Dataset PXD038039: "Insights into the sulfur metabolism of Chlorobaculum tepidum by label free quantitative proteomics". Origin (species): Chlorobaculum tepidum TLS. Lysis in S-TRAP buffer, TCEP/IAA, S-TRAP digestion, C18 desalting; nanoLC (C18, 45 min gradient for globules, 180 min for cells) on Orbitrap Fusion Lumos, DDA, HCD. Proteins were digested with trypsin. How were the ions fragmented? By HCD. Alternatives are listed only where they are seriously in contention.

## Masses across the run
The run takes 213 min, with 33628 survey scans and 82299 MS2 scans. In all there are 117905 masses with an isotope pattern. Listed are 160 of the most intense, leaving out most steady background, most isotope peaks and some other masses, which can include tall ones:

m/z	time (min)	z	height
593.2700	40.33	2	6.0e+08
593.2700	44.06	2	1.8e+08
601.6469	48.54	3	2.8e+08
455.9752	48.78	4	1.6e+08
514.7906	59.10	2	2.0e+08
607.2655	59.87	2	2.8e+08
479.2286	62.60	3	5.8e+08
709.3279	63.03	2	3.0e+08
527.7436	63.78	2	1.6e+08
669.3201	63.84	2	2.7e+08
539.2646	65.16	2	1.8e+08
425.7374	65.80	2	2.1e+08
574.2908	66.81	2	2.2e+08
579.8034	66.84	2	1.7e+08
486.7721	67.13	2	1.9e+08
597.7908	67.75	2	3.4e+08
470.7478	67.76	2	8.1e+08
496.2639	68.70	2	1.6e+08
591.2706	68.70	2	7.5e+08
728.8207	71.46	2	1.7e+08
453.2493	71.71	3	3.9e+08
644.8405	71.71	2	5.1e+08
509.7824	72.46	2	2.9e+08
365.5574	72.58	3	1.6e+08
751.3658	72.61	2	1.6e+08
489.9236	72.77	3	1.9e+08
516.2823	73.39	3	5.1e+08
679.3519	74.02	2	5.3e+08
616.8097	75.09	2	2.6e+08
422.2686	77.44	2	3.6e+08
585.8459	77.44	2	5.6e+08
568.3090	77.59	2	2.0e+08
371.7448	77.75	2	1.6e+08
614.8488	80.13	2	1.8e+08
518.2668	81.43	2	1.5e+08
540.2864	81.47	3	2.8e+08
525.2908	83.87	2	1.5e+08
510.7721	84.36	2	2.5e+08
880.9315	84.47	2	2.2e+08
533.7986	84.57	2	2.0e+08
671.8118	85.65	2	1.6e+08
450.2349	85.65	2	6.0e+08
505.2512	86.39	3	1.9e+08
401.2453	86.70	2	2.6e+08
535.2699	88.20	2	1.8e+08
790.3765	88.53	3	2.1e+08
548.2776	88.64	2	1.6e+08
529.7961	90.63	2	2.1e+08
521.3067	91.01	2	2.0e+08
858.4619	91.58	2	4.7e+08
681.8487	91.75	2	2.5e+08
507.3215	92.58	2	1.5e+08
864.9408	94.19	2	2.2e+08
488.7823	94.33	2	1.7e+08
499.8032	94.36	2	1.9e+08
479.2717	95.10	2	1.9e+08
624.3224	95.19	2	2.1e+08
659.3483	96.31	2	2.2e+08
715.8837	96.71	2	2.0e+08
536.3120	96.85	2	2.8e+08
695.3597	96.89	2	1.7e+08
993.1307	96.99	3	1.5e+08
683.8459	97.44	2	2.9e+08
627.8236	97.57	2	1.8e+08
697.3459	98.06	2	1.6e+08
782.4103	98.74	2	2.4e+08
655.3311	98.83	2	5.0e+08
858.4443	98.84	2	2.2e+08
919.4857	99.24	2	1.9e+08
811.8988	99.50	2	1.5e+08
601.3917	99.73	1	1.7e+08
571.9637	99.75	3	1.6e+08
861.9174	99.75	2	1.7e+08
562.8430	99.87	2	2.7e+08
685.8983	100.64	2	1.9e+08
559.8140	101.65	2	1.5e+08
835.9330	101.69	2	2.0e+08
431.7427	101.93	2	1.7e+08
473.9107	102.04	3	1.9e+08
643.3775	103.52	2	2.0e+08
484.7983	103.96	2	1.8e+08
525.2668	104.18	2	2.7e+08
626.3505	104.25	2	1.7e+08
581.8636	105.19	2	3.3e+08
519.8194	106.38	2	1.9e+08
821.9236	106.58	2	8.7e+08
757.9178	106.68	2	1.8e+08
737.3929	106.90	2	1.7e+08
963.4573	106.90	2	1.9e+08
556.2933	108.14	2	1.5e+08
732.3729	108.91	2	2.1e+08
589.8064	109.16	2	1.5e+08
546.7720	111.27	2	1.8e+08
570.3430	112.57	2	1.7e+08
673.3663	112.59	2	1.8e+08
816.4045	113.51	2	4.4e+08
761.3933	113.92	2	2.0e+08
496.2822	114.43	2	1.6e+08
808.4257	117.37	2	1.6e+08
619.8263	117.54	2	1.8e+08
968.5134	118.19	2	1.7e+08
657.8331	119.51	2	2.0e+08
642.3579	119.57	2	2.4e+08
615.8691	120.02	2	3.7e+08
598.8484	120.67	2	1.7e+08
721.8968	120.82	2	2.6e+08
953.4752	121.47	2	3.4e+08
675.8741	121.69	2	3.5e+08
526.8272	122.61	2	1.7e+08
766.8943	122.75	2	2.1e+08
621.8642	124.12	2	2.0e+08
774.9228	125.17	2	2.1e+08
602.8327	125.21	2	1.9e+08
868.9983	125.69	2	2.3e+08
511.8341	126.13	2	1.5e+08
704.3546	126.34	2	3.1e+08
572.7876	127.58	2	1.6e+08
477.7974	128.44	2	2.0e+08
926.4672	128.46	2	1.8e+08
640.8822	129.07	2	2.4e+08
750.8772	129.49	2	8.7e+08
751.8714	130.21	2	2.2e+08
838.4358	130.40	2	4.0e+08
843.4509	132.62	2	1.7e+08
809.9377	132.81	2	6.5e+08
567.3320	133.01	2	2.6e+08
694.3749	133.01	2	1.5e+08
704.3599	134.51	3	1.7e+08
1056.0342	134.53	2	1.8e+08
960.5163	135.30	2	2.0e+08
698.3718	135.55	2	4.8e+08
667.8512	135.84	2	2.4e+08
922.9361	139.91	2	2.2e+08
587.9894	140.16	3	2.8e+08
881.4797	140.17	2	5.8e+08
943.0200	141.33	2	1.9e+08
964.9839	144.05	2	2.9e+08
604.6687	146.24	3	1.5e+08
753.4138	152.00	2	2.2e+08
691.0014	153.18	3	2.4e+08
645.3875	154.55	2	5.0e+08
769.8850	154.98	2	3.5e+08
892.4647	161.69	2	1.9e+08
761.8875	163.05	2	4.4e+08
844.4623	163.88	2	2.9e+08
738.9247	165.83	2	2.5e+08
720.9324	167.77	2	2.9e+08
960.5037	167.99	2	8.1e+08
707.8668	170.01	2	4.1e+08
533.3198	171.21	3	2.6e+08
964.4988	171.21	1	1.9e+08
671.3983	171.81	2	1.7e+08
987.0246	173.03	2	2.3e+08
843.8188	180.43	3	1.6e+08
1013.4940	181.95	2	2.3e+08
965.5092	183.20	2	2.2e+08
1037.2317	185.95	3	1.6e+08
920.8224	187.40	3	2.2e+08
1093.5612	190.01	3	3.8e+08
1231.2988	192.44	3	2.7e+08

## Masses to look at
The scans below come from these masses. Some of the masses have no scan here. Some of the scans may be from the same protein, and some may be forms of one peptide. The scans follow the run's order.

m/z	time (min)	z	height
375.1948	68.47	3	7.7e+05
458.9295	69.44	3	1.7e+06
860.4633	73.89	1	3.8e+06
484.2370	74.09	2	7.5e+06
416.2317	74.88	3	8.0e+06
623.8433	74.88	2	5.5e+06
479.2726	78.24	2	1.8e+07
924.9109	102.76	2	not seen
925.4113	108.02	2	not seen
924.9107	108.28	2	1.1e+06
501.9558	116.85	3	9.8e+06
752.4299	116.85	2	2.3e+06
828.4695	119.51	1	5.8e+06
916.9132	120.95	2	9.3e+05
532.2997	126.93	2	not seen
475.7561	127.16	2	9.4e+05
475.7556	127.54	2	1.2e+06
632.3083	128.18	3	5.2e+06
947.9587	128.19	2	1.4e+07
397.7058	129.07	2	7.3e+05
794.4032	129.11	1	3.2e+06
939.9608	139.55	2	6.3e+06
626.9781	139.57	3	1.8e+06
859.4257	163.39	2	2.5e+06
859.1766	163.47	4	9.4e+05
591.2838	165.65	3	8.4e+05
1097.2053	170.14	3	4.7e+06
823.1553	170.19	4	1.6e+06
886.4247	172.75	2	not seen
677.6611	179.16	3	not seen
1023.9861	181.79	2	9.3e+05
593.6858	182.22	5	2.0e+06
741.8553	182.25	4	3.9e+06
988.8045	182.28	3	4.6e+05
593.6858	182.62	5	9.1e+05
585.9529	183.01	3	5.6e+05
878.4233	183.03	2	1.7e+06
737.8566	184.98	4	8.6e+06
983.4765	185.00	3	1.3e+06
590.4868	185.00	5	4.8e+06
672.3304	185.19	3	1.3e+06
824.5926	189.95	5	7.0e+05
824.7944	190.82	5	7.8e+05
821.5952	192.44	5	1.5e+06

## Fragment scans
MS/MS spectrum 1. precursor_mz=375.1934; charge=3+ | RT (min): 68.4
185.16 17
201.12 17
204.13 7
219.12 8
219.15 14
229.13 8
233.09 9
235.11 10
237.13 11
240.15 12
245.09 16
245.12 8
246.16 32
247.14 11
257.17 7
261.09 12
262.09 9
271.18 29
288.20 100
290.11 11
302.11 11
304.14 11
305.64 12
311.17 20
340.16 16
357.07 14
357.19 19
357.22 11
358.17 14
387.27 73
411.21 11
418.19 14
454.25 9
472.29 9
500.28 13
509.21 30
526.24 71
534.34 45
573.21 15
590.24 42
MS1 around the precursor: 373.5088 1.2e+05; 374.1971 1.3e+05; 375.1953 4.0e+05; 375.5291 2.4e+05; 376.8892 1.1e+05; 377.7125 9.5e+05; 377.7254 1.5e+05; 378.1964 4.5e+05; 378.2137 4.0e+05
Putative peptide: RM(ox)NGDFVIR, probability 99%
From: Glutamate--tRNA ligase (gltX, Q9F724)
Fragment annotation:
219.15 → int FV-CO
240.15 → b2-CH4SO
247.14 → int FV
262.09 → int M(ox)N
271.18 → y2-NH3
288.20 → y2
304.14 → b2
387.27 → y3
411.21 → b4-CH4SO
418.19 → b3
526.24 → b5-CH4SO
534.34 → y4
573.21 → b5-NH3
590.24 → b5

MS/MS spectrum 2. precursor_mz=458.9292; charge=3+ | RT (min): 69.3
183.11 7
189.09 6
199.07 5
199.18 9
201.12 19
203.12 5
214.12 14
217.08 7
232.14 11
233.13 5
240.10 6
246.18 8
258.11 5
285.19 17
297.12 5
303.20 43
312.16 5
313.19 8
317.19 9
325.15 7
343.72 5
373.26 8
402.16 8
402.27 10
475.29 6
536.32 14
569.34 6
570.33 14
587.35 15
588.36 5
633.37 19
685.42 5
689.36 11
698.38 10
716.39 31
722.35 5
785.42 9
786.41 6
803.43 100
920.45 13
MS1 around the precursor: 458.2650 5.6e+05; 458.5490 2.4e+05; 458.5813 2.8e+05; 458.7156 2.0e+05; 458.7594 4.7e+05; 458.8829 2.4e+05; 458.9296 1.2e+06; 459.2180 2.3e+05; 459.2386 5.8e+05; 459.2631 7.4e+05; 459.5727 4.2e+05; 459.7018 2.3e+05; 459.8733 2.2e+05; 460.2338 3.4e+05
Putative peptide: KKLDEGAPYVVR, probability 90%
From: Glutamate--tRNA ligase (gltX, Q9F724)
Fragment annotation:
317.19 → y5²⁺
373.26 → y3
536.32 → y4
633.37 → y5

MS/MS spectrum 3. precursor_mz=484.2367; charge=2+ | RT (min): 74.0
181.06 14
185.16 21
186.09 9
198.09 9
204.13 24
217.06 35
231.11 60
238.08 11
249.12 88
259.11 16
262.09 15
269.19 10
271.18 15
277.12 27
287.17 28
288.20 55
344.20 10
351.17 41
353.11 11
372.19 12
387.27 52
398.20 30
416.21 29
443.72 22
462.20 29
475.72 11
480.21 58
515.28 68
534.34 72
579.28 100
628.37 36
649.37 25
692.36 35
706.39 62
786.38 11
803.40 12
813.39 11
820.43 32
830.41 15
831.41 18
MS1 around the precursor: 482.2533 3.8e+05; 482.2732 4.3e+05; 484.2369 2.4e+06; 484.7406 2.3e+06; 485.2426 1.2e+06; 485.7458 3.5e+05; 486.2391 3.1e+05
Relative to scan 1, the neutral mass is about 156.10 Da lighter. Shared peaks include that scan's y2, y3 and y4. Shifted by that mass: that scan's b3 to 262.09 (b2 here).
Putative peptide: M(ox)NGDFVIR, probability 99%
From: Glutamate--tRNA ligase (gltX, Q9F724)
Fragment annotation:
198.09 → b2-CH4SO
262.09 → b2
271.18 → y2-NH3
288.20 → y2
387.27 → y3
475.72 → precursor-NH3²⁺
534.34 → y4
649.37 → y5
706.39 → y6
803.40 → y7-NH3
820.43 → y7
Apparently also in the isolation window: EFIVEM(ox)GK [z=2] - y2 204.13, b2 277.12, y3 351.17, y4 480.21, y5 579.28, y6 692.36

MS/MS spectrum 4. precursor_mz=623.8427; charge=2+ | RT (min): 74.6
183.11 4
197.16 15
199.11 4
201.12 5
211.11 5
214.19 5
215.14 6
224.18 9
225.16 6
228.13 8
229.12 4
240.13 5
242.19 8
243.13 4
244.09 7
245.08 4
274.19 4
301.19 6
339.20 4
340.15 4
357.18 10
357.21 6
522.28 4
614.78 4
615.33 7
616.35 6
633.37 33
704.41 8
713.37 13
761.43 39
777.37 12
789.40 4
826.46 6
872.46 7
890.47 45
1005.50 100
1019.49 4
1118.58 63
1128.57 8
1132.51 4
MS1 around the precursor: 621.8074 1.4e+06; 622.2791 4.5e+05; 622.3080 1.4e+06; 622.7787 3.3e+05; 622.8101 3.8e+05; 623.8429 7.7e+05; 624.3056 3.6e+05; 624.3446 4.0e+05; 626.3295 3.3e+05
Putative peptide: KLDEGAPYVVR, probability 99%
From: Glutamate--tRNA ligase (gltX, Q9F724)
Fragment annotation:
201.12 → int LD-CO
214.19 → a2
224.18 → b2-H2O
225.16 → b2-NH3
229.12 → int LD
242.19 → b2
245.08 → int DE
274.19 → y2
339.20 → b3-H2O
357.21 → b3
615.33 → precursor-NH3²⁺
616.35 → y5-NH3
633.37 → y5
704.41 → y6
761.43 → y7
872.46 → y8-H2O
890.47 → y8
1005.50 → y9
1118.58 → y10

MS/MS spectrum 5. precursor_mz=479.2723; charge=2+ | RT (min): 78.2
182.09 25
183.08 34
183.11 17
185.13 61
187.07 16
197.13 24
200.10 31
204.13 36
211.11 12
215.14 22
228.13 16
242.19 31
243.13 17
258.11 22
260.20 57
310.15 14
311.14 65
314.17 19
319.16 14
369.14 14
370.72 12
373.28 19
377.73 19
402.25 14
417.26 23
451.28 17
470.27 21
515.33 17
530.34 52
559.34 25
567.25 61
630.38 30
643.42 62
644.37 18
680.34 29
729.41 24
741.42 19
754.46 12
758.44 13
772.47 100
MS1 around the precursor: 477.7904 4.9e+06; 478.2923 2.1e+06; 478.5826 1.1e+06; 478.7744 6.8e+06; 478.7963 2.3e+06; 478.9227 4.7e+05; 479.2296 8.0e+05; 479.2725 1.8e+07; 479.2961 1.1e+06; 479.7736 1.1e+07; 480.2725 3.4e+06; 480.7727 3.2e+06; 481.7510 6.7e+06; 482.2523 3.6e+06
Putative peptide: QAQAGELKL, probability 99%
From: OmpA family protein (CT1353, Q8KCR0)
Fragment annotation:
182.09 → b2-H2O
183.08 → b2-NH3
187.07 → int GE
200.10 → b2
215.14 → int EL-CO
242.19 → y2-H2O
243.13 → int EL
258.11 → int AGE
260.20 → y2
310.15 → b3-H2O
311.14 → b3-NH3
370.72 → y7-H2O²⁺
373.28 → y3
470.27 → precursor-H2O²⁺
559.34 → y5
567.25 → b6-H2O
630.38 → y6
680.34 → b7-H2O
741.42 → y7-NH3
758.44 → y7
Apparently also in the isolation window: ALELLNRK [z=2] - b2 185.13, b3 314.17, y3 417.26, y4 530.34, y5 643.42, y6 772.47

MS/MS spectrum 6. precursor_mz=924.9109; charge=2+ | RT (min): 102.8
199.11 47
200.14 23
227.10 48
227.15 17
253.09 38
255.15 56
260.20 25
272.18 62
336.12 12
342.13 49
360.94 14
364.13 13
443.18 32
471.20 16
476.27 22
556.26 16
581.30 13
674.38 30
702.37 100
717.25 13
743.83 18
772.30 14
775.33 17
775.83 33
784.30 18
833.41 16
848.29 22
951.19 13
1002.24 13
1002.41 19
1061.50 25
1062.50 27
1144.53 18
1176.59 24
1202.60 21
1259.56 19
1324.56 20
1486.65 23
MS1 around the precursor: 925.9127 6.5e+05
Putative peptide: WLPEDM(ox)GGNMPESEIK, probability 90%
From: Glutamate--tRNA ligase (gltX, Q9F724)
Fragment annotation:
260.20 → y2
272.18 → a2
342.13 → int PED
443.18 → int PESE
476.27 → y4
556.26 → int PESEI
702.37 → y6
775.33 → y14²⁺
833.41 → y7
1061.50 → y10
1062.50 → y10 iso1
1144.53 → y11-CH4SO
1259.56 → y12-CH4SO

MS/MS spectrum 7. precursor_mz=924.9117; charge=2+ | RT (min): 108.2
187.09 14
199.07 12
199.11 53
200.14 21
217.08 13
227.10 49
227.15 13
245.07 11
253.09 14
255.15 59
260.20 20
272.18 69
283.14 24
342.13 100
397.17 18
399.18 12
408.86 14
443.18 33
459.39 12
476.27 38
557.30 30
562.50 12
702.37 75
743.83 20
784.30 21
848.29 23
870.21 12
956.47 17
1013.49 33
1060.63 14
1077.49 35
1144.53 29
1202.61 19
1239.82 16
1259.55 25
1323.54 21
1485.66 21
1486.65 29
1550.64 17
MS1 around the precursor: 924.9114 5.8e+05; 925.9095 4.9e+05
The same precursor as scan 6, but 5 min later. A modification may sit on another residue here, which would move the fragments between the two sites. Shared peaks include that scan's y2, y4 and y6.
Putative peptide: WLPEDMGGNM(ox)PESEIK, probability 90%
From: Glutamate--tRNA ligase (gltX, Q9F724)
Fragment annotation:
260.20 → y2
272.18 → a2
342.13 → int PED
443.18 → int PESE
476.27 → y4
702.37 → y6
956.47 → y9-CH4SO
1013.49 → y10-CH4SO
1077.49 → y10
1144.53 → y11-CH4SO
1259.55 → y12-CH4SO
1323.54 → y12
1485.66 → y14-CH4SO
1486.65 → y14-CH4SO iso1

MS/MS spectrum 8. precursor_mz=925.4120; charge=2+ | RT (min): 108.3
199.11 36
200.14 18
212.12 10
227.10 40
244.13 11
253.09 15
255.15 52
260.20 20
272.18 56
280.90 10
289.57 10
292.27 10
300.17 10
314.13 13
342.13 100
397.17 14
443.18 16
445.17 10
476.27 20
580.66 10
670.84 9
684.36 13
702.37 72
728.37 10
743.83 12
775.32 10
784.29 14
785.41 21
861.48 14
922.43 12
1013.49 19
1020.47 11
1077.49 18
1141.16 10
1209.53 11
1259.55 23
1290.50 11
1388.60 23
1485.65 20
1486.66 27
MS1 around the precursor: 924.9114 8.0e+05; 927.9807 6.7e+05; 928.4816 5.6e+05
Putative peptide: WLPEDMGGNM(ox)PESEIK with an M+1 precursor, probability 90%
From: Glutamate--tRNA ligase (gltX, Q9F724)
Fragment annotation:
260.20 → y2
272.18 → a2
300.17 → b2
314.13 → int PES
342.13 → int PED
443.18 → int PESE
476.27 → y4
684.36 → y6-H2O
702.37 → y6
775.32 → y14²⁺
785.41 → y7-CH4SO
1013.49 → y10-CH4SO
1020.47 → y9
1077.49 → y10
1259.55 → y12-CH4SO
1388.60 → y13-CH4SO
1485.65 → y14-CH4SO
1486.66 → y14-CH4SO iso1

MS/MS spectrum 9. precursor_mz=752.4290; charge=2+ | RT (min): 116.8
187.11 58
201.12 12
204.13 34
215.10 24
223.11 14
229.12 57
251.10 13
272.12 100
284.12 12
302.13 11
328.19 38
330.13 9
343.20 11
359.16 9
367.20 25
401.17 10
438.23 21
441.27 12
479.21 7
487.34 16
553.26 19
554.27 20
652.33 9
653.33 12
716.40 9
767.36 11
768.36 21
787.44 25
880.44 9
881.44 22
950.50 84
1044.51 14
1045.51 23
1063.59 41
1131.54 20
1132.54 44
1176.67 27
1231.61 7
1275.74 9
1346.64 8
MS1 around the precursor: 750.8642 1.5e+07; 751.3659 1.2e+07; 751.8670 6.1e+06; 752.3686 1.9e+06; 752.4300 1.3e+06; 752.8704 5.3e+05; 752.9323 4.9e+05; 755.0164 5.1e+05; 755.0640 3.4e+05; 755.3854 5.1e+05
Putative peptide: VEVLIYANDALKR, probability 99%
From: OmpA family protein (CT1353, Q8KCR0)
Fragment annotation:
201.12 → a2
229.12 → b2
328.19 → b3
441.27 → b4
487.34 → y4
716.40 → y6
787.44 → y7
950.50 → y8
1063.59 → y9
1176.67 → y10
1275.74 → y11
Apparently also in the isolation window: GVDVSYLDVDAYGK [z=2] - y2 204.13, b3 272.12, y3 367.20, y4 438.23, y5 553.26, y6 652.33, y7 767.36, y8 880.44

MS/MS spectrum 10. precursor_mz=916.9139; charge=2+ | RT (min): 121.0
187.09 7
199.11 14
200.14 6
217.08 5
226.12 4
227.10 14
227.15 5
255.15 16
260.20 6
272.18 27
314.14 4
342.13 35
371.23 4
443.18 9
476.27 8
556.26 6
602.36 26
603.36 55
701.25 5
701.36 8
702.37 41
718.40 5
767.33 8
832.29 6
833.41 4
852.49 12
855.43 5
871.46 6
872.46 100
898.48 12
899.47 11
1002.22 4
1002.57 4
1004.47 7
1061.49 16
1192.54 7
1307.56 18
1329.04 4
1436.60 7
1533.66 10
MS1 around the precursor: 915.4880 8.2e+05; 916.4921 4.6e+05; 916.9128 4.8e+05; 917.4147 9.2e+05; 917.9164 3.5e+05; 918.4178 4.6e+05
Compared with scan 6, the neutral mass is about 15.99 Da lighter. Recurring here: that scan's y2, y4, y6, y7 and y10. Moved by the same mass, divided by the ion's charge: scan 6's y14²⁺ to 767.33.
Putative peptide: WLPEDMGGNMPESEIK, probability 99%
From: Glutamate--tRNA ligase (gltX, Q9F724)
Fragment annotation:
260.20 → y2
272.18 → a2
314.14 → int PES
342.13 → int PED
371.23 → y3-H2O
443.18 → int PESE
476.27 → y4
556.26 → int PESEI
702.37 → y6
767.33 → y14²⁺
833.41 → y7
1004.47 → y9
1061.49 → y10
1192.54 → y11
1307.56 → y12
1436.60 → y13
1533.66 → y14

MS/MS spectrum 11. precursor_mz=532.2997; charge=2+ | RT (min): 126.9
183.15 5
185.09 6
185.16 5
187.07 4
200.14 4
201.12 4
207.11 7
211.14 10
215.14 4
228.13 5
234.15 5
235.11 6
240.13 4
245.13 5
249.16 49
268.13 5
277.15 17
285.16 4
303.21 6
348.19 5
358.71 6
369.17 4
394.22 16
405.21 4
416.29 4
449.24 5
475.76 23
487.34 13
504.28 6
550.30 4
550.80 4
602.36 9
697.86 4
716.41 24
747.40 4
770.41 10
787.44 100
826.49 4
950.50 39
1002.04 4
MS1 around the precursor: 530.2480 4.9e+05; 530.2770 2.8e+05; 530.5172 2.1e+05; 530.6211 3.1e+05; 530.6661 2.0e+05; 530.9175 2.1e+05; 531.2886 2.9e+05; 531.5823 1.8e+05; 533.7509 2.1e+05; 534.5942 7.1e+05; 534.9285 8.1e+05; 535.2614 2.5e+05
Compared with scan 9, the neutral mass is about 440.26 Da lighter. Recurring here: scan 9's y4, y6, y7 and y8.
Putative peptide: IYANDALKR, probability 99%
From: OmpA family protein (CT1353, Q8KCR0)
Fragment annotation:
187.07 → int DA
207.11 → int YA-CO
235.11 → int YA
249.16 → a2
277.15 → b2
303.21 → y2
348.19 → b3
358.71 → y6²⁺
394.22 → y7²⁺
416.29 → y3
475.76 → y8²⁺
487.34 → y4
602.36 → y5
716.41 → y6
770.41 → y7-NH3
787.44 → y7
950.50 → y8

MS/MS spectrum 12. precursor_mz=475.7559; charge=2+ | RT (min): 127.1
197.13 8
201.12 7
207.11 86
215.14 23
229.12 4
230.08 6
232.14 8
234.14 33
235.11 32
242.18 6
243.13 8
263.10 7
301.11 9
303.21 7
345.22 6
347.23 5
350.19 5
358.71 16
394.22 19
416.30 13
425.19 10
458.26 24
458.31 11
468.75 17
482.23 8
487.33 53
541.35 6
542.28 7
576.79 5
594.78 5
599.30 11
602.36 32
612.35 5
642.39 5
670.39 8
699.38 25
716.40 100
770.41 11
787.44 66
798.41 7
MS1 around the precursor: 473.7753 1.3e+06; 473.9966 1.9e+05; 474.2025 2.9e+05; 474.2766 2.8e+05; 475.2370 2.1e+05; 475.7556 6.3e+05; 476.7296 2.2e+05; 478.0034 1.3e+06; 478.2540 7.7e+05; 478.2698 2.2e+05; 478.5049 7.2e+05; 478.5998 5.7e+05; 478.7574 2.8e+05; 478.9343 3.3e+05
Relative to scan 11, the neutral mass is about 113.09 Da lighter. Recurring here: scan 11's y2, y3, y4, y5, y6, y6²⁺, y7 and y7²⁺. Shifted by that mass: scan 11's b3 to 235.11 (b2 here).
Putative peptide: YANDALKR, probability 99%
From: OmpA family protein (CT1353, Q8KCR0)
Fragment annotation:
207.11 → a2
230.08 → int ND
235.11 → b2
242.18 → int LK
301.11 → int AND
303.21 → y2
350.19 → y6-NH3²⁺
358.71 → y6²⁺
394.22 → y7²⁺
416.30 → y3
487.33 → y4
602.36 → y5
699.38 → y6-NH3
716.40 → y6
770.41 → y7-NH3
787.44 → y7

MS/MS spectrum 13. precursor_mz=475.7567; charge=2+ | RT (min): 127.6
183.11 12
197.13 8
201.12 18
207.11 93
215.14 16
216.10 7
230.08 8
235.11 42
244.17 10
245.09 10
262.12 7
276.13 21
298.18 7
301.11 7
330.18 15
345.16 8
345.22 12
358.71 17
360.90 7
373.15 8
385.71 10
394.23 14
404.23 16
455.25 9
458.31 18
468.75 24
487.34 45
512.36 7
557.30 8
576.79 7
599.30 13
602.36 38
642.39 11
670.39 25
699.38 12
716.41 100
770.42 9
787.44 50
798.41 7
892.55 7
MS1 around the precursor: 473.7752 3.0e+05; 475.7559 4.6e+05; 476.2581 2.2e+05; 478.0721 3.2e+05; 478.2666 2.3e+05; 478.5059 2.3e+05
Same precursor as scan 12. Recurring here: that scan's b2, y4, y5, y6, y6²⁺, y7 and y7²⁺.
Putative peptide: YANDALKR, probability 98%
From: OmpA family protein (CT1353, Q8KCR0)
Fragment annotation:
207.11 → a2
230.08 → int ND
235.11 → b2
244.17 → y4²⁺
301.11 → int AND
358.71 → y6²⁺
385.71 → y7-NH3²⁺
394.23 → y7²⁺
487.34 → y4
602.36 → y5
699.38 → y6-NH3
716.41 → y6
770.42 → y7-NH3
787.44 → y7

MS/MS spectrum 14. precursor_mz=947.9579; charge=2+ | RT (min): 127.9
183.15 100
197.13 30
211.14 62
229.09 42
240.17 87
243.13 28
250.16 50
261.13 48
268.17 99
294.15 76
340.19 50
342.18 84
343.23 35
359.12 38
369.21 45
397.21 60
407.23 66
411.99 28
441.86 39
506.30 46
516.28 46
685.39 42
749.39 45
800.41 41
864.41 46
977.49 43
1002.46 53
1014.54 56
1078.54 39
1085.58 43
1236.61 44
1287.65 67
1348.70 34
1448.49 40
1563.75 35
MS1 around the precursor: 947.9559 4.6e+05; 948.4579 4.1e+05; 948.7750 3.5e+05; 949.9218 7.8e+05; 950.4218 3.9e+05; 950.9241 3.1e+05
Putative peptide: GPIEFDSATIDDQVLM(ox)K, probability 99%
From: Glutamate--tRNA ligase (gltX, Q9F724)
Fragment annotation:
240.17 → a3
250.16 → b3-H2O
268.17 → b3
294.15 → y2
340.19 → int PIE
343.23 → y3-CH4SO
359.12 → int DDQ
369.21 → a4
397.21 → b4
407.23 → y3
506.30 → y4
685.39 → y6-CH4SO
749.39 → y6
800.41 → y7-CH4SO
864.41 → y7
977.49 → y8
1014.54 → y9-CH4SO
1078.54 → y9
1085.58 → y10-CH4SO
1236.61 → y11
1287.65 → y12-CH4SO
1563.75 → y14-CH4SO

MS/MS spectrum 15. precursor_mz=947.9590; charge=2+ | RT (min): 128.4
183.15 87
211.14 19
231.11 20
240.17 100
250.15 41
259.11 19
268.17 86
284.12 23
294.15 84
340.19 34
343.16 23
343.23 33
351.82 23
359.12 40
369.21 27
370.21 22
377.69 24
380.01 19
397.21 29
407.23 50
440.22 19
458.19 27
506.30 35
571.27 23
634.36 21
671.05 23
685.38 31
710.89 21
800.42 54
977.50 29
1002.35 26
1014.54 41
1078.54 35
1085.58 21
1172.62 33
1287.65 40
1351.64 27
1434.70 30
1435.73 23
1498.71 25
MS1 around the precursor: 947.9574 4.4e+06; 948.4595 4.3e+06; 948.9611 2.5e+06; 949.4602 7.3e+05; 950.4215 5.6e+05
Same precursor as scan 14. The peaks in common include scan 14's b3, b4, y2, y3, y4, y8 and y9.
Putative peptide: GPIEFDSATIDDQVLM(ox)K, probability 99%
From: Glutamate--tRNA ligase (gltX, Q9F724)
Fragment annotation:
183.15 → int PI-CO
211.14 → int PI
240.17 → a3
250.15 → b3-H2O
268.17 → b3
294.15 → y2
340.19 → int PIE
343.16 → int DQV
343.23 → y3-CH4SO
359.12 → int DDQ
369.21 → a4
397.21 → b4
407.23 → y3
458.19 → int DDQV
506.30 → y4
634.36 → y5
685.38 → y6-CH4SO
800.42 → y7-CH4SO
977.50 → y8
1014.54 → y9-CH4SO
1078.54 → y9
1085.58 → y10-CH4SO
1172.62 → y11-CH4SO
1287.65 → y12-CH4SO
1351.64 → y12
1434.70 → y13-CH4SO
1498.71 → y13

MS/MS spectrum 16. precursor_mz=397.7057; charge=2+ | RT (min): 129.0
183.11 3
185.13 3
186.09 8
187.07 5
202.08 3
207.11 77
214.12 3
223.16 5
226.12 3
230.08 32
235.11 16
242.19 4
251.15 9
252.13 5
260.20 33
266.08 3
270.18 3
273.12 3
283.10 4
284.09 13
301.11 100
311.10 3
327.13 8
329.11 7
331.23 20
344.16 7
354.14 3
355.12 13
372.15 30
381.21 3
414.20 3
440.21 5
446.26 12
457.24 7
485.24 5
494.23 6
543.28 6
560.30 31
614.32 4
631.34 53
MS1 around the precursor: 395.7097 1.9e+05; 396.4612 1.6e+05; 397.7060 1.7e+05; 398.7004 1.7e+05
Compared with scan 12, this peptide measures about 156.10 Da lighter. Shared peaks include scan 12's b2. Moved by the same mass: that scan's y3 to 260.20 (y2 here), y4 to 331.23 (y3 here), y5 to 446.26 (y4 here), y6 to 560.30 (y5 here), y7 to 631.34 (y6 here).
Putative peptide: YANDALK, probability 99%
From: OmpA family protein (CT1353, Q8KCR0)
Fragment annotation:
185.13 → int AL
186.09 → int AN
187.07 → int DA
202.08 → int ND-CO
207.11 → a2
230.08 → int ND
235.11 → b2
242.19 → y2-H2O
260.20 → y2
301.11 → int AND
331.23 → y3
372.15 → int ANDA
414.20 → int NDAL
446.26 → y4
543.28 → y5-NH3
560.30 → y5
614.32 → y6-NH3
631.34 → y6

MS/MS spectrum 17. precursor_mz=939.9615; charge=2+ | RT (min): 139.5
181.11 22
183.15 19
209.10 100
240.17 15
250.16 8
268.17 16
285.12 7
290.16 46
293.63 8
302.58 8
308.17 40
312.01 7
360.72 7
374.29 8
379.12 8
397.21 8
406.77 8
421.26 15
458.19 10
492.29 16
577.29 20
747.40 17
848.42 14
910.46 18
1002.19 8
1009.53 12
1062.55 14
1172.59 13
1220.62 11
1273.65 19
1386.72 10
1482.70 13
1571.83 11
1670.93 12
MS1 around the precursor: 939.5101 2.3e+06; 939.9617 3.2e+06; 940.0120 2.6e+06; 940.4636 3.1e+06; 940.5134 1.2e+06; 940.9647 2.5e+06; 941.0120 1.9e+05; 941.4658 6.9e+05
Relative to scan 14, this peptide measures about 15.99 Da lighter. The peaks in common include that scan's b3 and b4. Moved by the same mass: scan 14's y7 to 848.42, y9 to 1062.55, y11 to 1220.62.
Putative peptide: GPIEFDSATIDDQVLMK, probability 90%
From: Glutamate--tRNA ligase (gltX, Q9F724)
Fragment annotation:
240.17 → a3
250.16 → b3-H2O
268.17 → b3
397.21 → b4
848.42 → y7
1062.55 → y9
1220.62 → y11
1482.70 → y13
Apparently also in the isolation window: HAVIALTYVYGIGNTSAK [z=2] - b2 209.10, b3 308.17, b4 421.26, b5 492.29, y6 577.29, y8 747.40, y9 910.46, y10 1009.53, y11 1172.59, y12 1273.65, y13 1386.72

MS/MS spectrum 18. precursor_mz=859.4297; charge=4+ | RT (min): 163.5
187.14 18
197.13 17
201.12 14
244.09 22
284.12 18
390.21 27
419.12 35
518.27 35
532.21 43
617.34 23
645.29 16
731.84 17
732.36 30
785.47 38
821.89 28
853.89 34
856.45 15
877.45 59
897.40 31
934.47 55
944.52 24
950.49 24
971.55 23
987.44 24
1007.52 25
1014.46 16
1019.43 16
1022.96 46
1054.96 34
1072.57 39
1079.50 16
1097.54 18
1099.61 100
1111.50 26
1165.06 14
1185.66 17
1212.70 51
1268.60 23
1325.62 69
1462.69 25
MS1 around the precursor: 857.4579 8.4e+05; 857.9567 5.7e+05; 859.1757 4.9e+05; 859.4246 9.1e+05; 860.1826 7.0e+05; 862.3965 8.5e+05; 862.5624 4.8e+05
Putative peptide: KLISTLEWAGIIADESPM(ox)HGGNYGPYVQSQR with an M+1 precursor, probability 95%
From: Glutamate--tRNA ligase (gltX, Q9F724)
Fragment annotation:
201.12 → int IS
390.21 → y3
518.27 → y4
617.34 → y5
731.84 → y13²⁺
785.47 → b7
821.89 → y15-CH4SO²⁺
853.89 → y15²⁺
877.45 → y7
897.40 → y16²⁺
934.47 → y8
971.55 → b8
987.44 → y18-CH4SO²⁺
1019.43 → y18²⁺
1022.96 → y19-CH4SO²⁺
1054.96 → y19²⁺
1079.50 → y20-CH4SO²⁺
1097.54 → y9
1099.61 → b10
1111.50 → y20²⁺
1212.70 → b11
1268.60 → y11
1325.62 → y12
1462.69 → y13

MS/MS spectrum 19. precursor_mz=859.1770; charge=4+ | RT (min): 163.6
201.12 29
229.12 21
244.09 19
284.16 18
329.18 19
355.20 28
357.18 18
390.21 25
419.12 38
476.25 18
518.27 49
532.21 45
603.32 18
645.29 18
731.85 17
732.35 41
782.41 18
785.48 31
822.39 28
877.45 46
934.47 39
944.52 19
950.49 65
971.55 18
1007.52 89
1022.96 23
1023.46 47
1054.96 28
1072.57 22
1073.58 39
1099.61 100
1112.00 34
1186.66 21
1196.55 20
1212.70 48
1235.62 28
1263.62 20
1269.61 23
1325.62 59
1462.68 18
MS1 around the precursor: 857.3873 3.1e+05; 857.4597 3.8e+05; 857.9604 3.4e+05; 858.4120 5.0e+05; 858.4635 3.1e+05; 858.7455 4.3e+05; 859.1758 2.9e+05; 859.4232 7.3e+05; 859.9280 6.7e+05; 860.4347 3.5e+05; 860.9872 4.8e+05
Putative peptide: KLISTLEWAGIIADESPM(ox)HGGNYGPYVQSQR, probability 90%
From: Glutamate--tRNA ligase (gltX, Q9F724)
Fragment annotation:
390.21 → y3
518.27 → y4
731.85 → y13²⁺
785.48 → b7
877.45 → y7
934.47 → y8
971.55 → b8
1022.96 → y19-CH4SO²⁺
1023.46 → y19-CH4SO²⁺ iso1
1054.96 → y19²⁺
1099.61 → b10
1196.55 → y22²⁺
1212.70 → b11
1325.62 → y12
1462.68 → y13

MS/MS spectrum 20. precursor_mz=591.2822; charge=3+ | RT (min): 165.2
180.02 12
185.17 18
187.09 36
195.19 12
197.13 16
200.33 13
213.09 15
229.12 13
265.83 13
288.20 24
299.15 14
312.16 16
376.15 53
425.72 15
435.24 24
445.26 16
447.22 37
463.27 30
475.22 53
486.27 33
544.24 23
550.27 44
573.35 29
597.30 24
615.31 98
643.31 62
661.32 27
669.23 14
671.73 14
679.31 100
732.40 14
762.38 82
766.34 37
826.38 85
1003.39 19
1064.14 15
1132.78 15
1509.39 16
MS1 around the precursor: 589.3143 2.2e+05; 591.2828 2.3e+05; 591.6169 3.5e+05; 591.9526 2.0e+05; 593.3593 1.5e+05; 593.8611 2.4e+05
Putative peptide: VPDYVSVWFEDM(ox)IR, probability 99%
From: Glutamate--tRNA ligase (gltX, Q9F724)
Fragment annotation:
197.13 → b2
288.20 → y2
312.16 → b3
376.15 → int PDY
435.24 → y3
447.22 → a4
475.22 → b4
486.27 → y4-CH4SO
550.27 → y4
615.31 → y5-CH4SO
643.31 → b6-H2O
661.32 → b6
679.31 → y5
762.38 → y6-CH4SO
826.38 → y6

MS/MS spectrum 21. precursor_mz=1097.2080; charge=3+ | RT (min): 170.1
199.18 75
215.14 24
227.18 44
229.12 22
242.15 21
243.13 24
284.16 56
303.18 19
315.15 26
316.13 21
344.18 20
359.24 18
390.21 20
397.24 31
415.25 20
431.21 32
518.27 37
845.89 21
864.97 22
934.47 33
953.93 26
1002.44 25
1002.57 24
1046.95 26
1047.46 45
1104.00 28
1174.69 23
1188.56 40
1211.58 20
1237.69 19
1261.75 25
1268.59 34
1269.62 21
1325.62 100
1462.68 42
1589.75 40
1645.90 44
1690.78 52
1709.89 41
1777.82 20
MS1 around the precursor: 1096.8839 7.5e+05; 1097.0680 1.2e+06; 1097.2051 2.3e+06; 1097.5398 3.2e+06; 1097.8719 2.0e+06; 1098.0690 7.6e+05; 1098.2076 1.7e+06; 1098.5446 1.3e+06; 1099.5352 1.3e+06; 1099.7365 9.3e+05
Relative to scan 19, the neutral mass is about 144.08 Da lighter. Recurring here: that scan's y3, y4, y8, y12 and y13.
Putative peptide: LISTLEWAGIIADESPMHGGNYGPYVQSQR, probability 99%
From: Glutamate--tRNA ligase (gltX, Q9F724)
Fragment annotation:
199.18 → a2
215.14 → int TL
227.18 → b2
242.15 → int AGI
243.13 → int LE
303.18 → y2
315.15 → int WAG
316.13 → int EW
344.18 → int TLE
390.21 → y3
397.24 → b4-H2O
415.25 → b4
431.21 → int STLE
518.27 → y4
845.89 → y15²⁺
934.47 → y8
953.93 → y17²⁺
1002.44 → y18-H2O²⁺
1046.95 → y19²⁺
1188.56 → y22²⁺
1211.58 → y10
1268.59 → y11
1325.62 → y12
1462.68 → y13
1690.78 → y15
1777.82 → y16

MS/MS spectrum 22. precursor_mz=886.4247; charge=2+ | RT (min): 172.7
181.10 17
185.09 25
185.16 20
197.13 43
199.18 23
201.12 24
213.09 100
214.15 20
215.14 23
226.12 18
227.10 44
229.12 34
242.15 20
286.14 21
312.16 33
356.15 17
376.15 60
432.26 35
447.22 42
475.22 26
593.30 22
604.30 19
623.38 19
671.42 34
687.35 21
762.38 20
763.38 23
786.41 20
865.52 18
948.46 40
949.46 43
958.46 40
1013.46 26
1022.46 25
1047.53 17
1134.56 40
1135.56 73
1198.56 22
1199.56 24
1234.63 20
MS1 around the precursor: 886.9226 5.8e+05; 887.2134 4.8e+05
The same neutral mass as scan 20, at another charge, but 8 min later. Recurring here: scan 20's b2, b3 and b4.
Putative peptide: VPDYVSVWFEDM(ox)IR, probability 90%
From: Glutamate--tRNA ligase (gltX, Q9F724)
Fragment annotation:
197.13 → b2
312.16 → b3
447.22 → a4
475.22 → b4
762.38 → y6-CH4SO
948.46 → y7-CH4SO
949.46 → y7-CH4SO iso1
1047.53 → y8-CH4SO
1134.56 → y9-CH4SO
1198.56 → y9
1199.56 → y9 iso1

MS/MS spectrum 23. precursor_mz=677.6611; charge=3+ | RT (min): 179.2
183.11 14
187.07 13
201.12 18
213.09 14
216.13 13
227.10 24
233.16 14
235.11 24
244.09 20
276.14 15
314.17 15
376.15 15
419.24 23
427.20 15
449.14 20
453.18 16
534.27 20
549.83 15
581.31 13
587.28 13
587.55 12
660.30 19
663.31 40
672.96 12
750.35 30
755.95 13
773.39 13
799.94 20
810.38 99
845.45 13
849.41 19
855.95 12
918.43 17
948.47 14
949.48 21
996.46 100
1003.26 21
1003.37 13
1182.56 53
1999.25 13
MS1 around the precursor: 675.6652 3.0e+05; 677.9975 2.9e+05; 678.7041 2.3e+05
Putative peptide: M(ox)KVPDYVSVWFEDMIR, probability 99%
From: Glutamate--tRNA ligase (gltX, Q9F724)
Fragment annotation:
213.09 → int PD
276.14 → b2
376.15 → int PDY
419.24 → y3
534.27 → y4
587.28 → b5
663.31 → y5
750.35 → b6
810.38 → y6
849.41 → b7
918.43 → b8-H2O
996.46 → y7
1182.56 → y9

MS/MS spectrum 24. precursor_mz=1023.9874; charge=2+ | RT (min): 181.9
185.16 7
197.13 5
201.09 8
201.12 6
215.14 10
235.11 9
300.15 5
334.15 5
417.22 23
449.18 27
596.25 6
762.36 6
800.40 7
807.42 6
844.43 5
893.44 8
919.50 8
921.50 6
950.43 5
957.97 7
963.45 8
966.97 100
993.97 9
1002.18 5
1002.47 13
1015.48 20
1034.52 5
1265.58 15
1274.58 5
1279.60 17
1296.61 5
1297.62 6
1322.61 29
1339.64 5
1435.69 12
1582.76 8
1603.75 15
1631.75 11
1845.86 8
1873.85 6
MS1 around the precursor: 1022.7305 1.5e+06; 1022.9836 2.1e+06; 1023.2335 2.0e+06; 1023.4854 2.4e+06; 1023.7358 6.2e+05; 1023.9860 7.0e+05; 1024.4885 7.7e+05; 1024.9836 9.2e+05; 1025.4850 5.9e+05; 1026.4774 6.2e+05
Putative peptide: M(ox)KVPDYVSVWFEDM(ox)IR, probability 60%
From: Glutamate--tRNA ligase (gltX, Q9F724), if the peptide is right
Fragment annotation:
1015.48 → precursor-NH3²⁺
1279.60 → y10-H2O
1297.62 → y10

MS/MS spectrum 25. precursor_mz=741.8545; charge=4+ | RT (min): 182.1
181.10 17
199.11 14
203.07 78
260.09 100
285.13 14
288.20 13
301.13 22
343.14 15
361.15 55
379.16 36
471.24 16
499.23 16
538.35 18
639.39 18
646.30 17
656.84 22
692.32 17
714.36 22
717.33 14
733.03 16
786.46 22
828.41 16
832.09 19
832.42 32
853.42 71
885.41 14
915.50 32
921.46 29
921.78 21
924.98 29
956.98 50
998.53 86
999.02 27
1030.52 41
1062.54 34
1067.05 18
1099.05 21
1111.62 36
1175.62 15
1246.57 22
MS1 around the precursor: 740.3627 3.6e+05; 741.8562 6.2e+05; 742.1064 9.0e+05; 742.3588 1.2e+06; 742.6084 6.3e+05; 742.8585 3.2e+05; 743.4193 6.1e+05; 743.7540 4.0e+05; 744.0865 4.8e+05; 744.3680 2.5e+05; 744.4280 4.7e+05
Putative peptide: SDGFPTYHFASVIDDHLM(ox)EFTHIIR, probability 99%
From: Glutamate--tRNA ligase (gltX, Q9F724)
Fragment annotation:
181.10 → int PT-H2O
199.11 → int PT
203.07 → b2
260.09 → b3
285.13 → int HF
288.20 → y2
301.13 → int YH
499.23 → int PTYH
538.35 → y4
639.39 → y5
646.30 → int PTYHF
656.84 → y10²⁺
714.36 → y11²⁺
717.33 → int PTYHFA
733.03 → y18³⁺
786.46 → y6
828.41 → y13²⁺
853.42 → y21³⁺
915.50 → y7
921.46 → y15²⁺
924.98 → y16-CH4SO²⁺
956.98 → y16²⁺
1030.52 → y17²⁺
1062.54 → y8
1067.05 → y18-CH4SO²⁺
1099.05 → y18²⁺
1111.62 → y9-CH4SO
1175.62 → y9

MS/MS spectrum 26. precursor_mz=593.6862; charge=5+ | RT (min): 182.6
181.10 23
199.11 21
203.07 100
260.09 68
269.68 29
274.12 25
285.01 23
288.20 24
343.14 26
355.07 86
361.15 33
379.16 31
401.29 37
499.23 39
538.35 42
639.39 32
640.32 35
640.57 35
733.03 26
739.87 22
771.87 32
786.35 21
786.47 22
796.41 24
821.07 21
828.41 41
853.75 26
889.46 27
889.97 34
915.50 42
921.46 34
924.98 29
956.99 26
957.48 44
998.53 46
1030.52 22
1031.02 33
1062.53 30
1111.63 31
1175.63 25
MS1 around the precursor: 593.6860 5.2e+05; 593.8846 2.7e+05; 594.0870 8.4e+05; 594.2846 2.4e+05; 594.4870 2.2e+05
The same neutral mass as scan 25, in a different charge state. The peaks in common include that scan's y7, y8, y9, y13²⁺, y15²⁺, y16²⁺, y17²⁺ and y18³⁺.
Putative peptide: SDGFPTYHFASVIDDHLM(ox)EFTHIIR, probability 99%
From: Glutamate--tRNA ligase (gltX, Q9F724)
Fragment annotation:
181.10 → int PT-H2O
199.11 → int PT
203.07 → b2
260.09 → b3
269.68 → y4²⁺
288.20 → y2
401.29 → y3
499.23 → int PTYH
538.35 → y4
639.39 → y5
733.03 → y18³⁺
739.87 → y12-CH4SO²⁺
771.87 → y12²⁺
786.47 → y6
796.41 → y13-CH4SO²⁺
821.07 → y20³⁺
828.41 → y13²⁺
889.46 → y15-CH4SO²⁺
889.97 → y15-CH4SO²⁺ iso1
915.50 → y7
921.46 → y15²⁺
924.98 → y16-CH4SO²⁺
956.99 → y16²⁺
957.48 → y16²⁺ iso1
1030.52 → y17²⁺
1031.02 → y17²⁺ iso1
1062.53 → y8
1111.63 → y9-CH4SO
1175.63 → y9

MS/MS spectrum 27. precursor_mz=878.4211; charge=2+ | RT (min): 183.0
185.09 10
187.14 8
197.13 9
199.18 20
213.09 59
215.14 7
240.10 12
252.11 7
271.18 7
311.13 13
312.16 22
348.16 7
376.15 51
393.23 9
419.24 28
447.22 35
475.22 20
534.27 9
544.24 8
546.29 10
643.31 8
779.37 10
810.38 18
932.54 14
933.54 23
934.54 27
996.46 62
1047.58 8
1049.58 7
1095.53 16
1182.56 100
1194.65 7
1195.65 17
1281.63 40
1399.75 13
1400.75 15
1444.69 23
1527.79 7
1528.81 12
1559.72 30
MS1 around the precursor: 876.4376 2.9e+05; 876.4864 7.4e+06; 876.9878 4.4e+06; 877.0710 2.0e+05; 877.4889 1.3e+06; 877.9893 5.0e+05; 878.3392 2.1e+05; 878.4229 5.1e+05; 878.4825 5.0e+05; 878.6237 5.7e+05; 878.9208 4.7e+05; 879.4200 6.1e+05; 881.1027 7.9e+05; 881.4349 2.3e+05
Compared with scan 20, the neutral mass is about 16.00 Da lighter. Shared peaks include scan 20's b2, b3 and b4. Shifted by that mass: that scan's y3 to 419.24, y4 to 534.27, y6 to 810.38.
Putative peptide: VPDYVSVWFEDMIR, probability 99%
From: Glutamate--tRNA ligase (gltX, Q9F724)
Fragment annotation:
185.09 → int PD-CO
197.13 → b2
213.09 → int PD
271.18 → y2-NH3
312.16 → b3
376.15 → int PDY
419.24 → y3
447.22 → a4
475.22 → b4
534.27 → y4
643.31 → b6-H2O
810.38 → y6
996.46 → y7
1095.53 → y8
1182.56 → y9
1281.63 → y10
1444.69 → y11
1559.72 → y12

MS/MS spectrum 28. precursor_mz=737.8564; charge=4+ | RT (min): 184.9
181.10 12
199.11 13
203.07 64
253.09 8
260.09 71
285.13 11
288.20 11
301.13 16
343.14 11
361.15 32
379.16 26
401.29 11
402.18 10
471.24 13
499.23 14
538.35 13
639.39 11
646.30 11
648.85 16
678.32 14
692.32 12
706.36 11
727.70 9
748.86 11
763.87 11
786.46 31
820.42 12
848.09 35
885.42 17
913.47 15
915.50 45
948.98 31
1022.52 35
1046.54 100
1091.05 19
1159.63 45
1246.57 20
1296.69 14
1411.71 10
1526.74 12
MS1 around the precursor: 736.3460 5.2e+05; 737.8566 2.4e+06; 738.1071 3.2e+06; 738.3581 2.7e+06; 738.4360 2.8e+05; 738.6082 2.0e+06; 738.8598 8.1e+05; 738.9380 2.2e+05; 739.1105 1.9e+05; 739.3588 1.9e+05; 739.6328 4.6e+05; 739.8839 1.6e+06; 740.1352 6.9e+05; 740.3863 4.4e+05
Against scan 25, the neutral mass is about 15.99 Da lighter. The peaks in common include scan 25's b2, b3, y2, y4, y5, y6 and y7. Moved by the same mass, divided by the ion's charge: scan 25's y8 to 1046.54, y9 to 1159.63, y10²⁺ to 648.85, y11²⁺ to 706.36, y13²⁺ to 820.42.
Putative peptide: SDGFPTYHFASVIDDHLMEFTHIIR, probability 99%
From: Glutamate--tRNA ligase (gltX, Q9F724)
Fragment annotation:
181.10 → int PT-H2O
199.11 → int PT
203.07 → b2
253.09 → int DH
260.09 → b3
285.13 → int HF
288.20 → y2
301.13 → int YH
401.29 → y3
402.18 → int TYH
499.23 → int PTYH
538.35 → y4
639.39 → y5
646.30 → int PTYHF
648.85 → y10²⁺
706.36 → y11²⁺
727.70 → y18³⁺
763.87 → y12²⁺
786.46 → y6
820.42 → y13²⁺
848.09 → y21³⁺
913.47 → y15²⁺
915.50 → y7
948.98 → y16²⁺
1022.52 → y17²⁺
1046.54 → y8
1091.05 → y18²⁺
1159.63 → y9
1296.69 → y10
1411.71 → y11
1526.74 → y12

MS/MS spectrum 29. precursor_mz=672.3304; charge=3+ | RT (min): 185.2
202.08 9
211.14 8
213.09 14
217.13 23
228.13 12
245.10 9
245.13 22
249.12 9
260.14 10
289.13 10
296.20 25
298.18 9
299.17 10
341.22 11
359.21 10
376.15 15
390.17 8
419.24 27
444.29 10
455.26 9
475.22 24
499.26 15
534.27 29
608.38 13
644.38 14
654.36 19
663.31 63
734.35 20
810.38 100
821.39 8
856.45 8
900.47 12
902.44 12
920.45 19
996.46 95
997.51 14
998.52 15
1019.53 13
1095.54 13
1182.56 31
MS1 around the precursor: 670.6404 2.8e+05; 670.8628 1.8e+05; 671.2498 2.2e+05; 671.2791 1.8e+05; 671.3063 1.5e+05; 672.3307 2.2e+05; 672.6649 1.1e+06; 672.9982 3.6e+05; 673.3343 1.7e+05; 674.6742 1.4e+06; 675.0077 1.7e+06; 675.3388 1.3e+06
Compared with scan 23, the neutral mass is about 15.99 Da lighter. Recurring here: scan 23's y3, y4, y5, y6, y7 and y9. Moved by the same mass: scan 23's b2 to 260.14, b6 to 734.35.
Putative peptide: MKVPDYVSVWFEDMIR, probability 99%
From: Glutamate--tRNA ligase (gltX, Q9F724)
Fragment annotation:
213.09 → int PD
260.14 → b2
359.21 → b3
376.15 → int PDY
419.24 → y3
475.22 → int VPDY
534.27 → y4
663.31 → y5
734.35 → b6
810.38 → y6
902.44 → b8-H2O
920.45 → b8
996.46 → y7
1019.53 → b9
1095.54 → y8
1182.56 → y9

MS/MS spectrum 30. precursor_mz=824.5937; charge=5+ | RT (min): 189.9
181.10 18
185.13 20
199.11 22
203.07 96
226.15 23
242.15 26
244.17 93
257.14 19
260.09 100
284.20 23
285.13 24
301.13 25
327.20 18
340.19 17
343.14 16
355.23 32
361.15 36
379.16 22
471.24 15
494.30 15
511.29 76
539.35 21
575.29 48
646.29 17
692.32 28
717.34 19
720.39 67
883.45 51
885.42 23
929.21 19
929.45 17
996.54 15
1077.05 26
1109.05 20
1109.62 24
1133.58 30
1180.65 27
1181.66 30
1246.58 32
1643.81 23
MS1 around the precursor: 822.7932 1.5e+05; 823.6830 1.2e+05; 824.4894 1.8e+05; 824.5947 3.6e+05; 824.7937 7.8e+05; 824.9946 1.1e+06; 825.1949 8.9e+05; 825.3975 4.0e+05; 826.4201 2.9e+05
Putative peptide: SDGFPTYHFASVIDDHLMEFTHIIRGEEWLPSM(ox)PK, probability 60%
From: Glutamate--tRNA ligase (gltX, Q9F724), if the peptide is right
Fragment annotation:
203.07 → b2
226.15 → y2-H2O
244.17 → y2
260.09 → b3
327.20 → y3-CH4SO
511.29 → y5-CH4SO
575.29 → y5
646.29 → b12-H2O²⁺
717.34 → int PTYHFA
1077.05 → y18-CH4SO²⁺
1109.05 → y18²⁺
Apparently also in the isolation window: IGLALALLYPELFSK [z=2] - b3 284.20, b4 355.23, y4 494.30, b6 539.35, y6 720.39, y7 883.45, y8 996.54, y9 1109.62, y10 1180.65

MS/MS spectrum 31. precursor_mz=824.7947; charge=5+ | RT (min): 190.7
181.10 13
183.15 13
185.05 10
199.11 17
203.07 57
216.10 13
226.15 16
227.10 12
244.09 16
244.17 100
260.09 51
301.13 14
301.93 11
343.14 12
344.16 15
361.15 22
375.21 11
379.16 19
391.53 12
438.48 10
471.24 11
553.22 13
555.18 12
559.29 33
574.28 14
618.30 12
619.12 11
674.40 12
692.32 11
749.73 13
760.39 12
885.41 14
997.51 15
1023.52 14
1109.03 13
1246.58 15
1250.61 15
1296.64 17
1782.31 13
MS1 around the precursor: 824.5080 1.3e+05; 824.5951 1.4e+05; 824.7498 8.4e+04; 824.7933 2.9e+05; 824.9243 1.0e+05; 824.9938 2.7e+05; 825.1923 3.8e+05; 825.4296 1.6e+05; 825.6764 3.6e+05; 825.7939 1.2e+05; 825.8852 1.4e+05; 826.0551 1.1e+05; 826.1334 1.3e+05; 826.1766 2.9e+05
Putative peptide: SDGFPTYHFASVIDDHLM(ox)EFTHIIRGEEWLPSMPK with an M+1 precursor, probability 40%; SDGFPTYHFASVIDDHLMEFTHIIRGEEW(ox)LPSMPK with an M+1 precursor, probability 15%
The fragments leave the site open.
From: Glutamate--tRNA ligase (gltX, Q9F724), if the peptide is right
Fragment annotation for the first candidate:
185.05 → b2-H2O
203.07 → b2
226.15 → y2-H2O
244.17 → y2
260.09 → b3
375.21 → y3
559.29 → y5

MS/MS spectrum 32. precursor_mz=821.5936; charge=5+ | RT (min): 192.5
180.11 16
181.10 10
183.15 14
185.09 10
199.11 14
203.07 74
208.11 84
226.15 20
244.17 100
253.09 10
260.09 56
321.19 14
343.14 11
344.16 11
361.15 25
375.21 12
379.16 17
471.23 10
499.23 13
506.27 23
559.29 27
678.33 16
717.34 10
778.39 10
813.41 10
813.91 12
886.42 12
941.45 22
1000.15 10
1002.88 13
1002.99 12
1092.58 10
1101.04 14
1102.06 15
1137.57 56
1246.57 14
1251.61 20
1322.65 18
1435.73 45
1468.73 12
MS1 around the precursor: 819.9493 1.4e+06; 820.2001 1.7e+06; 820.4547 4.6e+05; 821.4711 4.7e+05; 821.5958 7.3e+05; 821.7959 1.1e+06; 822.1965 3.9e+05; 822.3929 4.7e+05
Putative peptide: SDGFPTYHFASVIDDHLMEFTHIIRGEEWLPSMPK with an M+1 precursor, probability 60%
From: Glutamate--tRNA ligase (gltX, Q9F724), if the peptide is right
Fragment annotation:
203.07 → b2
226.15 → y2-H2O
244.17 → y2
260.09 → b3
375.21 → y3
499.23 → int PTYH
559.29 → y5
717.34 → int PTYHFA
1101.04 → y18²⁺

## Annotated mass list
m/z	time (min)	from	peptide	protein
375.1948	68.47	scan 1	RM(ox)NGDFVIR	gltX
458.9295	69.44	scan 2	KKLDEGAPYVVR	gltX
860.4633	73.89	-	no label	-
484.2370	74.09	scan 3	M(ox)NGDFVIR	gltX
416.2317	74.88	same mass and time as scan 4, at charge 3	KLDEGAPYVVR	gltX
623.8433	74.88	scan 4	KLDEGAPYVVR	gltX
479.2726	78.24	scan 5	QAQAGELKL	OmpA family protein (Q8KCR0)
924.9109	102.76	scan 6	WLPEDM(ox)GGNMPESEIK	gltX
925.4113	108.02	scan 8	WLPEDMGGNM(ox)PESEIK with an M+1 precursor	gltX
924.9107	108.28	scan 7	WLPEDMGGNM(ox)PESEIK	gltX
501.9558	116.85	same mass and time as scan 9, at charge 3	VEVLIYANDALKR	OmpA family protein (Q8KCR0)
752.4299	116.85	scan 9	VEVLIYANDALKR	OmpA family protein (Q8KCR0)
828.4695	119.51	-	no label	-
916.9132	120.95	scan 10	WLPEDMGGNMPESEIK	gltX
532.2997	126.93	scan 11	IYANDALKR	OmpA family protein (Q8KCR0)
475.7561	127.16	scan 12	YANDALKR	OmpA family protein (Q8KCR0)
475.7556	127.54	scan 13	YANDALKR	OmpA family protein (Q8KCR0)
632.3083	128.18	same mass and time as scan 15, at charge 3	GPIEFDSATIDDQVLM(ox)K	gltX
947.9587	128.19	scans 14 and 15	GPIEFDSATIDDQVLM(ox)K	gltX
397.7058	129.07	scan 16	YANDALK	OmpA family protein (Q8KCR0)
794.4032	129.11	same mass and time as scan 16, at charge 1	YANDALK	OmpA family protein (Q8KCR0)
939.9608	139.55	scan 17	GPIEFDSATIDDQVLMK	gltX
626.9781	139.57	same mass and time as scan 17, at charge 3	GPIEFDSATIDDQVLMK	gltX
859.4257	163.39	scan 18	KLISTLEWAGIIADESPM(ox)HGGNYGPYVQSQR with an M+1 precursor	gltX
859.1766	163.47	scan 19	KLISTLEWAGIIADESPM(ox)HGGNYGPYVQSQR	gltX
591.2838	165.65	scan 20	VPDYVSVWFEDM(ox)IR	gltX
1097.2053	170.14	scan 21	LISTLEWAGIIADESPMHGGNYGPYVQSQR	gltX
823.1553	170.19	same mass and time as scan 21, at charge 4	LISTLEWAGIIADESPMHGGNYGPYVQSQR	gltX
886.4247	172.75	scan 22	VPDYVSVWFEDM(ox)IR	gltX
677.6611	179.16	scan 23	M(ox)KVPDYVSVWFEDMIR	gltX
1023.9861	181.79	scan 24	M(ox)KVPDYVSVWFEDM(ox)IR (uncertain)	gltX, if the peptide is right
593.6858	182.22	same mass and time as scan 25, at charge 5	SDGFPTYHFASVIDDHLM(ox)EFTHIIR	gltX
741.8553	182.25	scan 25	SDGFPTYHFASVIDDHLM(ox)EFTHIIR	gltX
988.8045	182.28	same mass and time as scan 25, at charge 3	SDGFPTYHFASVIDDHLM(ox)EFTHIIR	gltX
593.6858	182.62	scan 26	SDGFPTYHFASVIDDHLM(ox)EFTHIIR	gltX
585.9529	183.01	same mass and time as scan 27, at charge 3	VPDYVSVWFEDMIR	gltX
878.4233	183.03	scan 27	VPDYVSVWFEDMIR	gltX
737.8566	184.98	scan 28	SDGFPTYHFASVIDDHLMEFTHIIR	gltX
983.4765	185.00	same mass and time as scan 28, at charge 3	SDGFPTYHFASVIDDHLMEFTHIIR	gltX
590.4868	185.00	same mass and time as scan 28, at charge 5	SDGFPTYHFASVIDDHLMEFTHIIR	gltX
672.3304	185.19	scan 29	MKVPDYVSVWFEDMIR	gltX
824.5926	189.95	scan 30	SDGFPTYHFASVIDDHLMEFTHIIRGEEWLPSM(ox)PK (uncertain)	gltX, if the peptide is right
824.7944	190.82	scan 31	SDGFPTYHFASVIDDHLM(ox)EFTHIIRGEEWLPSMPK with an M+1 precursor (only a guess)	gltX, if the peptide is right
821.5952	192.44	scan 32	SDGFPTYHFASVIDDHLMEFTHIIRGEEWLPSMPK with an M+1 precursor (uncertain)	gltX, if the peptide is right

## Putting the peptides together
- Scans 1, 2, 3, 4, 6, 7, 8, 10, 14, 15, 17, 18, 19, 20, 21, 22, 23, 25, 26, 27, 28 and 29: 11 peptides of Glutamate--tRNA ligase (gltX, Q9F724). These scans cover residues 35-43, 59-89 and 136-221 of its 503 residues. Scans 24, 30, 31 and 32 may belong here too.
- Scans 5, 9, 11, 12, 13 and 16: 5 peptides of OmpA family protein (CT1353, Q8KCR0). These scans cover residues 210-231 of its 231 residues.